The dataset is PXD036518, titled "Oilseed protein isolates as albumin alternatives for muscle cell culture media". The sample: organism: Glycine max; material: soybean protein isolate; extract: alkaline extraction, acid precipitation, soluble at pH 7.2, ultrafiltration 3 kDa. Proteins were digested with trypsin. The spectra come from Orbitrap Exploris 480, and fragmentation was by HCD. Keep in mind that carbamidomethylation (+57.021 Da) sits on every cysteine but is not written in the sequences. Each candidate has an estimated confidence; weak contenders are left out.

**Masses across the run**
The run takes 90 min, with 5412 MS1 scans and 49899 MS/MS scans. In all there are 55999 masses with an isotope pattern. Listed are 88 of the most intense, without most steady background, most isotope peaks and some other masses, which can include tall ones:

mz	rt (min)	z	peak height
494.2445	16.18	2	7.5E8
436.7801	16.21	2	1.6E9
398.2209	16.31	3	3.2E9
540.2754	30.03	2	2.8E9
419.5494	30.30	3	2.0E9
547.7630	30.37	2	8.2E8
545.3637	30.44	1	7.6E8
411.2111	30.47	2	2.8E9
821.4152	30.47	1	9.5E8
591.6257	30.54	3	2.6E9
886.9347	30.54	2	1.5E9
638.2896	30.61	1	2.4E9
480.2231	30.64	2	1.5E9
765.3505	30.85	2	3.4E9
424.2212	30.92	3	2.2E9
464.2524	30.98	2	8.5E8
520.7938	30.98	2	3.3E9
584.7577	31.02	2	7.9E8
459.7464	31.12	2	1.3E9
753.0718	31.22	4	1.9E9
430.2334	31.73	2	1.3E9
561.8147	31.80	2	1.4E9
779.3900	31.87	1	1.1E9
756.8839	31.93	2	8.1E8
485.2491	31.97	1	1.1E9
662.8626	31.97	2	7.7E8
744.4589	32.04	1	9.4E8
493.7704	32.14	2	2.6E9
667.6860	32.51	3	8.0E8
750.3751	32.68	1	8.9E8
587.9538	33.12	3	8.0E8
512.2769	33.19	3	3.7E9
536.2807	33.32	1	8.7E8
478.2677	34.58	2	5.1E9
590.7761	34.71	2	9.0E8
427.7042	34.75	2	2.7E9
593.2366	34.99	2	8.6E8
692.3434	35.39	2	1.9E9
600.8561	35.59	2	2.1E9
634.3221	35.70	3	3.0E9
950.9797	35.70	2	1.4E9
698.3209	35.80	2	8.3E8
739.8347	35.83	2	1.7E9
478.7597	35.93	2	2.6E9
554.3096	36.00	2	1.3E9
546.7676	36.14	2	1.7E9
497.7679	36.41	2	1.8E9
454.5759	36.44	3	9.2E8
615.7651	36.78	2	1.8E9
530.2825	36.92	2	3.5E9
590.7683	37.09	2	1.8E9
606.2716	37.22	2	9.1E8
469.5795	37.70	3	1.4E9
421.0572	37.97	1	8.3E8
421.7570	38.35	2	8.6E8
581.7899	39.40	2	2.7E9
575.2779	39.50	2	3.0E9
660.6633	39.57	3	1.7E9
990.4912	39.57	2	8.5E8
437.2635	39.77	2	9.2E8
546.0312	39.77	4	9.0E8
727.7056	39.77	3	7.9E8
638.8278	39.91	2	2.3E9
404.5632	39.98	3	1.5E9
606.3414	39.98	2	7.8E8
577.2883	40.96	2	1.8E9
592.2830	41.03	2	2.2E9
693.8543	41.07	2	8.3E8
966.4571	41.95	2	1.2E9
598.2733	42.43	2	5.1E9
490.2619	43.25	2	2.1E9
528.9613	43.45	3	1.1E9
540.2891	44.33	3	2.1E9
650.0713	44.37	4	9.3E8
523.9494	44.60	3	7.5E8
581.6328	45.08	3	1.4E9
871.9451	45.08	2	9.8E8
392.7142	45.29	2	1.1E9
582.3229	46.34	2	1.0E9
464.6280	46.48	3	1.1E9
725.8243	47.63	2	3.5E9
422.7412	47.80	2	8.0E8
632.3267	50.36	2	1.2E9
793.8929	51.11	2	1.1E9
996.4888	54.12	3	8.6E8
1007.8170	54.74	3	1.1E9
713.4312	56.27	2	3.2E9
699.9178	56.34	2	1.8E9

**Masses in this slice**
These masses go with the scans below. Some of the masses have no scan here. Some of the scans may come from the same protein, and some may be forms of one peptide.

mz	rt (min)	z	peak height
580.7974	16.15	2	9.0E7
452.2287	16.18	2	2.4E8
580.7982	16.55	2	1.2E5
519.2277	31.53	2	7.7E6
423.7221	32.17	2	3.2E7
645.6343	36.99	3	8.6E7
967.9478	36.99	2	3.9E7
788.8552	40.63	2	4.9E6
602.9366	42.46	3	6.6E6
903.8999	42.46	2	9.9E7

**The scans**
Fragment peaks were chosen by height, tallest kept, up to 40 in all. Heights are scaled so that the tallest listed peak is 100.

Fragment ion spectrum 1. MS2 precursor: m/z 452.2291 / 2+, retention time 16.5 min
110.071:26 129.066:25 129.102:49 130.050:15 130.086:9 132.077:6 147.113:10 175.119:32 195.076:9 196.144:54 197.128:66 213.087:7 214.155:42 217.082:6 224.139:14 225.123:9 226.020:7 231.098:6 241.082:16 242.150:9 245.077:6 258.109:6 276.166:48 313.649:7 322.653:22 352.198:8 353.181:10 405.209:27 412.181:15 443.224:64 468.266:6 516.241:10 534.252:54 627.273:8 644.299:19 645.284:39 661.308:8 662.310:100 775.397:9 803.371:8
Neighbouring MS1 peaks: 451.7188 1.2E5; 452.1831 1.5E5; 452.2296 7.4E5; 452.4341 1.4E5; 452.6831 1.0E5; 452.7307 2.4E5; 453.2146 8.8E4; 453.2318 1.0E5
Rank 1: QIQEETR, secure
Protein: Sucrose-binding protein (SBP, Q04672)
Peak identities: 175.12 is y1, 213.09 is int. ET-H2O, 214.16 is a2, 224.14 is b2-H2O, 225.12 is b2-NH3, 231.10 is int. ET, 242.15 is b2, 258.11 is int. QE, 276.17 is y2, 322.65 is y5-H2O^2+, 352.20 is b3-H2O, 353.18 is b3-NH3, 405.21 is y3, 443.22 is p-H2O^2+, 516.24 is y4-H2O, 534.25 is y4, 644.30 is y5-H2O, 645.28 is y5-NH3, 662.31 is y5, 775.40 is y6

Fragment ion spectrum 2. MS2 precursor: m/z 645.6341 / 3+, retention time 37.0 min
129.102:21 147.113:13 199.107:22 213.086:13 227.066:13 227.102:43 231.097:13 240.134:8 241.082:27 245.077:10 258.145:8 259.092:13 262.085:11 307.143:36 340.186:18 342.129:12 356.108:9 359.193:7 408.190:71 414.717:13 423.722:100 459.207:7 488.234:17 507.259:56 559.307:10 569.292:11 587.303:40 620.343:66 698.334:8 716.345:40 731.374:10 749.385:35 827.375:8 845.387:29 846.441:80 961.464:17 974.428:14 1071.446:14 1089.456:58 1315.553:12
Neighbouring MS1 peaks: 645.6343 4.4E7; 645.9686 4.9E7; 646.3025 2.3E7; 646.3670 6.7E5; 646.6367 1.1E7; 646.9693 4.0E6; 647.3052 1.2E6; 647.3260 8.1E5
Rank 1: KETEVEEEDPELVTCK, secure
Protein: Sucrose-binding protein (SBP, Q04672)
Peak identities: 129.10 is y1-H2O, 147.11 is y1, 199.11 is int. PE-CO, 213.09 is int. DP, 227.07 is int. ED-H2O, 227.10 is int. PE, 231.10 is int. ET, 240.13 is b2-H2O, 241.08 is int. EE-H2O, 245.08 is int. ED, 258.15 is b2, 259.09 is int. EE, 262.09 is int. TC, 307.14 is y2, 340.19 is int. PEL, 342.13 is int. EDP, 359.19 is b3, 408.19 is y3, 414.72 is y7-H2O^2+, 423.72 is y7^2+, 459.21 is int. ETEV, 488.23 is b4, 507.26 is y4, 559.31 is a5, 569.29 is b5-H2O, 587.30 is b5, 620.34 is y5, 698.33 is b6-H2O, 716.35 is b6, 731.37 is y6-H2O, 749.39 is y6, 827.38 is b7-H2O, 845.39 is b7, 846.44 is y7, 961.46 is y8, 974.43 is b8, 1071.45 is b9-H2O, 1089.46 is b9, 1315.55 is b11

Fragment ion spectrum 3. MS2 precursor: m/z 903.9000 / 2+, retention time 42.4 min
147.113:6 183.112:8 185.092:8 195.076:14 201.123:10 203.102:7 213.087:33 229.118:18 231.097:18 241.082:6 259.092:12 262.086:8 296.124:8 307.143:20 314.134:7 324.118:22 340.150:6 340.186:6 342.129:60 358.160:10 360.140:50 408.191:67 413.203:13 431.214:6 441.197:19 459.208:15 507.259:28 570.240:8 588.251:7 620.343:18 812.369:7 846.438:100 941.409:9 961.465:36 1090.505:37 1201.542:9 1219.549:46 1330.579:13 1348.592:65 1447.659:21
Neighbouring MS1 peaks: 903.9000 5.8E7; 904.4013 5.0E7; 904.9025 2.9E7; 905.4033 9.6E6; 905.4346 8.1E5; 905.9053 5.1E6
Against scan 2, this peptide measures about 128.10 Da lighter. Shared peaks include that scan's y1, y2, y3, y4, y5, y7 and y8. Moved by the same mass: scan 2's b3 to 231.10 (b2 here), b4 to 360.14 (b3 here), b5 to 459.21 (b4 here), b6 to 588.25 (b5 here).
Rank 1: ETEVEEEDPELVTCK, secure
Protein: Sucrose-binding protein (SBP, Q04672)
Peak identities: 147.11 is y1, 183.11 is int. VT-H2O, 201.12 is int. VT, 203.10 is a2, 213.09 is b2-H2O, 229.12 is int. EV, 231.10 is b2, 241.08 is int. EE-H2O, 259.09 is int. EE, 262.09 is int. TC, 307.14 is y2, 340.15 is int. EVE-H2O, 340.19 is int. PEL, 342.13 is b3-H2O, 358.16 is int. EVE, 360.14 is b3, 408.19 is y3, 431.21 is a4, 441.20 is b4-H2O, 459.21 is b4, 507.26 is y4, 570.24 is b5-H2O, 588.25 is b5, 620.34 is y5, 846.44 is y7, 961.47 is y8, 1090.51 is y9, 1201.54 is y10-H2O, 1219.55 is y10, 1330.58 is y11-H2O, 1348.59 is y11, 1447.66 is y12

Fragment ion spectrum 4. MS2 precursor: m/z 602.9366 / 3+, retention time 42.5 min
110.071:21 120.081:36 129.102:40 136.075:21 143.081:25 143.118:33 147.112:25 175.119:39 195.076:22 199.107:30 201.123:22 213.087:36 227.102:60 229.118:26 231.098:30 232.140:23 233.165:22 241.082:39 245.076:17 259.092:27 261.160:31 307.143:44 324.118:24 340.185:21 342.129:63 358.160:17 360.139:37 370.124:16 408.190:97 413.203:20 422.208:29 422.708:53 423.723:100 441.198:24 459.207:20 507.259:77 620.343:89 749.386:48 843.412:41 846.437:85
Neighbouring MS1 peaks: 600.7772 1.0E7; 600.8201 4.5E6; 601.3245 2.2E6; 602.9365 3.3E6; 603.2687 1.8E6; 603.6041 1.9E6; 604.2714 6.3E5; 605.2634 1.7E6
Same neutral mass as scan 3, at another charge and at about the same time. Recurring here: scan 3's b3, b4, y1, y2, y3, y4, y5 and y7.
Rank 1: ETEVEEEDPELVTCK, secure
Protein: Sucrose-binding protein (SBP, Q04672)
Peak identities: 129.10 is y1-H2O, 147.11 is y1, 199.11 is int. PE-CO, 201.12 is int. VT, 213.09 is b2-H2O, 227.10 is int. PE, 229.12 is int. EV, 231.10 is b2, 241.08 is int. EE-H2O, 245.08 is int. ED, 259.09 is int. EE, 307.14 is y2, 340.19 is int. PEL, 342.13 is b3-H2O, 358.16 is int. EVE, 360.14 is b3, 408.19 is y3, 423.72 is y7^2+, 441.20 is b4-H2O, 459.21 is b4, 507.26 is y4, 620.34 is y5, 749.39 is y6, 846.44 is y7

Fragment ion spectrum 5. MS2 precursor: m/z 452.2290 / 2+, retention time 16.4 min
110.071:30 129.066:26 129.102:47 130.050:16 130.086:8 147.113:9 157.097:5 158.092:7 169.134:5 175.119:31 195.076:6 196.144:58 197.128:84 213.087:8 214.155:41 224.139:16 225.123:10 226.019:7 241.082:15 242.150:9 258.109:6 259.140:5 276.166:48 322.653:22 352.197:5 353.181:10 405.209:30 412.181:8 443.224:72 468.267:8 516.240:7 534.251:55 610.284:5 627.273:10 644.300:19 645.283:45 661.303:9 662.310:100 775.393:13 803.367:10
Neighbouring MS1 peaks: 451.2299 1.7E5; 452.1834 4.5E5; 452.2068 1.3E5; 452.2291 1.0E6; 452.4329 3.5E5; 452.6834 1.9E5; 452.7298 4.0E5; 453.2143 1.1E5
Same precursor as scan 1 and at about the same time. The peaks in common include scan 1's b2, y1, y2, y3, y4, y5 and y6.
Rank 1: QIQEETR, secure
Protein: Sucrose-binding protein (SBP, Q04672)
Peak identities: 158.09 is y1-NH3, 175.12 is y1, 214.16 is a2, 224.14 is b2-H2O, 225.12 is b2-NH3, 242.15 is b2, 258.11 is int. QE, 259.14 is y2-NH3, 276.17 is y2, 322.65 is y5-H2O^2+, 352.20 is b3-H2O, 353.18 is b3-NH3, 405.21 is y3, 443.22 is p-H2O^2+, 516.24 is y4-H2O, 534.25 is y4, 610.28 is b5-H2O, 644.30 is y5-H2O, 645.28 is y5-NH3, 662.31 is y5, 775.39 is y6

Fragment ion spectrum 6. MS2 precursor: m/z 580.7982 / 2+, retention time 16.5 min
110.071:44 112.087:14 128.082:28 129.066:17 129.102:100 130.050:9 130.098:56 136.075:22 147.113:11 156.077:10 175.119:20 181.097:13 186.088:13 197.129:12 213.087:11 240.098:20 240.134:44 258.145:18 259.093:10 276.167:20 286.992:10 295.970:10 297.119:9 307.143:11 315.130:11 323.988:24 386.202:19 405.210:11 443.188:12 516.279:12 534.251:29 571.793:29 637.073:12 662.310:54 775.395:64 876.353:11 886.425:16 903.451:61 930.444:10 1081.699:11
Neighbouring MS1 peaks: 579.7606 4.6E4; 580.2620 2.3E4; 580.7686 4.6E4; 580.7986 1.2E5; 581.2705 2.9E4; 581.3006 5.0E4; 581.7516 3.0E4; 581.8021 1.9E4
Compared with scan 1, the neutral mass is about 257.14 Da heavier. The peaks in common include that scan's y1, y2, y3, y4, y5 and y6.
Rank 1: EKQIQEETR, secure
Protein: Sucrose-binding protein (SBP, Q04672)
Peak identities: 112.09 is imm. R-NH3, 175.12 is y1, 240.13 is b2-H2O, 258.15 is b2, 259.09 is int. EE, 276.17 is y2, 386.20 is b3, 405.21 is y3, 516.28 is y8^2+, 534.25 is y4, 571.79 is p-H2O^2+, 662.31 is y5, 775.40 is y6, 886.43 is y7-NH3, 903.45 is y7

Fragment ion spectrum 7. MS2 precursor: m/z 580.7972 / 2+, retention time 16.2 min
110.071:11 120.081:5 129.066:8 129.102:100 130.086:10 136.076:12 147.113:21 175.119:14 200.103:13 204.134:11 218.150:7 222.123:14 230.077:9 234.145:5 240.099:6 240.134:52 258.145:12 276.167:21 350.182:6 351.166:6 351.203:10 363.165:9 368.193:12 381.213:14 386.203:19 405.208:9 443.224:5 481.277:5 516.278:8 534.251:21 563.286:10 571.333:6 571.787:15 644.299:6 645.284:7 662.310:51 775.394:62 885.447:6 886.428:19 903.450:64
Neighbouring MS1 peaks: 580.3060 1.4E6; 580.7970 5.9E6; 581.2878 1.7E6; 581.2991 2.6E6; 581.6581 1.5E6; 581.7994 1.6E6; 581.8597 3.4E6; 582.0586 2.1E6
The same precursor as scan 6 and at about the same time. The peaks in common include scan 6's y1, y2, y3, y4, y5, y6, y7 and y8^2+.
Rank 1: EKQIQEETR, secure
Protein: Sucrose-binding protein (SBP, Q04672)
Peak identities: 175.12 is y1, 240.13 is b2-H2O, 258.15 is b2, 276.17 is y2, 368.19 is b3-H2O, 386.20 is b3, 405.21 is y3, 481.28 is b4-H2O, 516.28 is y8^2+, 534.25 is y4, 644.30 is y5-H2O, 645.28 is y5-NH3, 662.31 is y5, 775.39 is y6, 886.43 is y7-NH3, 903.45 is y7

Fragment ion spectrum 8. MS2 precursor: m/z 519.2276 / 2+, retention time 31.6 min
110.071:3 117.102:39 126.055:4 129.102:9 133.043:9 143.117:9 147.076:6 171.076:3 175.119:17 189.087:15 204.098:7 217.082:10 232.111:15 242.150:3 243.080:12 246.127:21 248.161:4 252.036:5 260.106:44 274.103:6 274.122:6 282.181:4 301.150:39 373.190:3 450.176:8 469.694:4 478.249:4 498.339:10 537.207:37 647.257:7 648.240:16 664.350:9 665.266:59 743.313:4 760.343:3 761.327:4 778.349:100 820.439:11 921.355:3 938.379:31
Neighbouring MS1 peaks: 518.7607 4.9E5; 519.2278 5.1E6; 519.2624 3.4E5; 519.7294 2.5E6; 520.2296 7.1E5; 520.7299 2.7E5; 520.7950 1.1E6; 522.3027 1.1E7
Rank 1: VCLQSCDR, secure
Protein: Sucrose-binding protein (SBP, Q04672)
Peak identities: 133.04 is imm. C(cam), 175.12 is y1, 232.11 is a2, 242.15 is int. LQ, 246.13 is int. CL-CO, 260.11 is b2, 274.12 is int. CL, 373.19 is b3, 450.18 is y3, 469.69 is y7^2+, 537.21 is y4, 647.26 is y5-H2O, 648.24 is y5-NH3, 665.27 is y5, 760.34 is y6-H2O, 761.33 is y6-NH3, 778.35 is y6, 921.36 is y7-NH3, 938.38 is y7

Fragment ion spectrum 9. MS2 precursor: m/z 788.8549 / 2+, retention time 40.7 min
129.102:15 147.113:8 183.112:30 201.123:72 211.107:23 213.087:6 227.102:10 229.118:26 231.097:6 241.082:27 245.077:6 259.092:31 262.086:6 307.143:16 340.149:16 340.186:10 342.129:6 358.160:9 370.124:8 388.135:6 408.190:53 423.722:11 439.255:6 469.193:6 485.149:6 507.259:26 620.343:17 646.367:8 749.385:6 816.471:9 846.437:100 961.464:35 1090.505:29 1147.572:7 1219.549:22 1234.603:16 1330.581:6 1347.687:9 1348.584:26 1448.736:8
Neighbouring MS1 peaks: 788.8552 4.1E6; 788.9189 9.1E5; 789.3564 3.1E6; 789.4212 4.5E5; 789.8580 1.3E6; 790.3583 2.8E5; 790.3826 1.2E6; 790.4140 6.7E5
Against scan 3, the neutral mass is about 230.09 Da lighter. Recurring here: scan 3's y3, y4, y5, y7, y8, y9, y10 and y11. Moved by the same mass: scan 3's b4 to 229.12 (b2 here), b5 to 358.16 (b3 here).
Rank 1: EVEEEDPELVTCK, secure
Protein: Sucrose-binding protein (SBP, Q04672)
Peak identities: 129.10 is y1-H2O, 147.11 is y1, 201.12 is a2, 211.11 is b2-H2O, 213.09 is int. DP, 227.10 is int. PE, 229.12 is b2, 231.10 is int. EE-CO, 241.08 is int. EE-H2O, 245.08 is int. ED, 259.09 is int. EE, 262.09 is int. TC, 307.14 is y2, 340.15 is b3-H2O, 340.19 is int. PEL, 342.13 is int. EDP, 358.16 is b3, 370.12 is int. EEE-H2O, 388.14 is int. EEE, 408.19 is y3, 423.72 is y7^2+, 439.26 is int. PELV, 469.19 is b4-H2O, 507.26 is y4, 620.34 is y5, 749.39 is y6, 846.44 is y7, 961.46 is y8, 1090.51 is y9, 1219.55 is y10, 1330.58 is y11-H2O, 1348.58 is y11

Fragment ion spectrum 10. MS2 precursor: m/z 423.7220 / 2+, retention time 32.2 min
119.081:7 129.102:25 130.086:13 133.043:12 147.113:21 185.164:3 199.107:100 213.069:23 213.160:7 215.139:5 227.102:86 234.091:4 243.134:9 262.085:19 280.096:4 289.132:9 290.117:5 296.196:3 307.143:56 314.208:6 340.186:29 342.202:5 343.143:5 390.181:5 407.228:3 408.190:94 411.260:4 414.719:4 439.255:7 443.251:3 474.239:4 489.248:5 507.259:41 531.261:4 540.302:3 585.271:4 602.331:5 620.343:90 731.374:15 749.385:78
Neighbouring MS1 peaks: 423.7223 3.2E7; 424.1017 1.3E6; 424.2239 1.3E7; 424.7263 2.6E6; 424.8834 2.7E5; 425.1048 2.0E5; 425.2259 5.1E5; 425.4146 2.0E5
Relative to scan 9, the neutral mass is about 730.27 Da lighter. Shared peaks include scan 9's y1, y2, y3, y4, y5 and y6.
Rank 1: PELVTCK, secure
Protein: Sucrose-binding protein (SBP, Q04672)
Peak identities: 129.10 is y1-H2O, 130.09 is y1-NH3, 133.04 is imm. C(cam), 147.11 is y1, 185.16 is int. LV-CO, 199.11 is a2, 213.16 is int. LV, 215.14 is int. EL-CO, 227.10 is b2, 234.09 is int. TC-CO, 243.13 is int. EL, 262.09 is int. TC, 289.13 is y2-H2O, 290.12 is y2-NH3, 296.20 is int. LVT-H2O, 307.14 is y2, 314.21 is int. LVT, 340.19 is b3, 342.20 is int. ELV, 390.18 is y3-H2O, 408.19 is y3, 411.26 is a4, 414.72 is p-H2O^2+, 439.26 is b4, 443.25 is int. ELVT, 474.24 is int. LVTC, 489.25 is y4-H2O, 507.26 is y4, 540.30 is b5, 602.33 is y5-H2O, 620.34 is y5, 731.37 is y6-H2O, 749.39 is y6

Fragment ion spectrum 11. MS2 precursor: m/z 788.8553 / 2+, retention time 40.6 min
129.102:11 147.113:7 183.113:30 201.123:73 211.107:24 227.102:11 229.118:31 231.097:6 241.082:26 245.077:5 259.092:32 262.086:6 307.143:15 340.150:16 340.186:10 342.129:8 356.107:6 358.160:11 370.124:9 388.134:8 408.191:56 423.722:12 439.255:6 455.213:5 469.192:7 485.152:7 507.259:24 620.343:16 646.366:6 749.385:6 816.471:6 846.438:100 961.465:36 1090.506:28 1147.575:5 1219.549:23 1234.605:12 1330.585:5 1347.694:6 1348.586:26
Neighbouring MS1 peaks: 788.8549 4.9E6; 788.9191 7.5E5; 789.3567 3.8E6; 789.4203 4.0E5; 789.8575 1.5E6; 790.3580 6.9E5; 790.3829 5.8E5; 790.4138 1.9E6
Same precursor as scan 9 and at about the same time. Recurring here: that scan's y5, y6, y7, y7^2+, y8, y9, y10 and y11.
Rank 1: EVEEEDPELVTCK, secure
Protein: Sucrose-binding protein (SBP, Q04672)
Peak identities: 129.10 is y1-H2O, 147.11 is y1, 201.12 is a2, 211.11 is b2-H2O, 227.10 is int. PE, 229.12 is b2, 231.10 is int. EE-CO, 241.08 is int. EE-H2O, 245.08 is int. ED, 259.09 is int. EE, 262.09 is int. TC, 307.14 is y2, 340.15 is b3-H2O, 340.19 is int. PEL, 342.13 is int. EDP, 358.16 is b3, 370.12 is int. EEE-H2O, 388.13 is int. EEE, 408.19 is y3, 423.72 is y7^2+, 439.26 is int. PELV, 455.21 is int. DPEL, 469.19 is b4-H2O, 507.26 is y4, 620.34 is y5, 749.39 is y6, 846.44 is y7, 961.47 is y8, 1090.51 is y9, 1219.55 is y10, 1330.59 is y11-H2O, 1348.59 is y11

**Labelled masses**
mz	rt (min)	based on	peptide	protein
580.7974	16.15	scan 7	EKQIQEETR	SBP
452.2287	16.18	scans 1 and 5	QIQEETR	SBP
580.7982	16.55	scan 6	EKQIQEETR	SBP
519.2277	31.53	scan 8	VCLQSCDR	SBP
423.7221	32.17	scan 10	PELVTCK	SBP
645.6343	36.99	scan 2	KETEVEEEDPELVTCK	SBP
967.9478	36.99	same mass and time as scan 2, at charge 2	KETEVEEEDPELVTCK	SBP
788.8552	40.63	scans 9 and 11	EVEEEDPELVTCK	SBP
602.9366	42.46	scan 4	ETEVEEEDPELVTCK	SBP
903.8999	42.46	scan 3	ETEVEEEDPELVTCK	SBP

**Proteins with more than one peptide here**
- Scans 1, 2, 3, 4, 5, 6, 7, 8, 9, 10 and 11: 7 peptides of Sucrose-binding protein (SBP, Q04672). These scans cover residues 29-44, 60-67 and 76-84 of its 524 residues.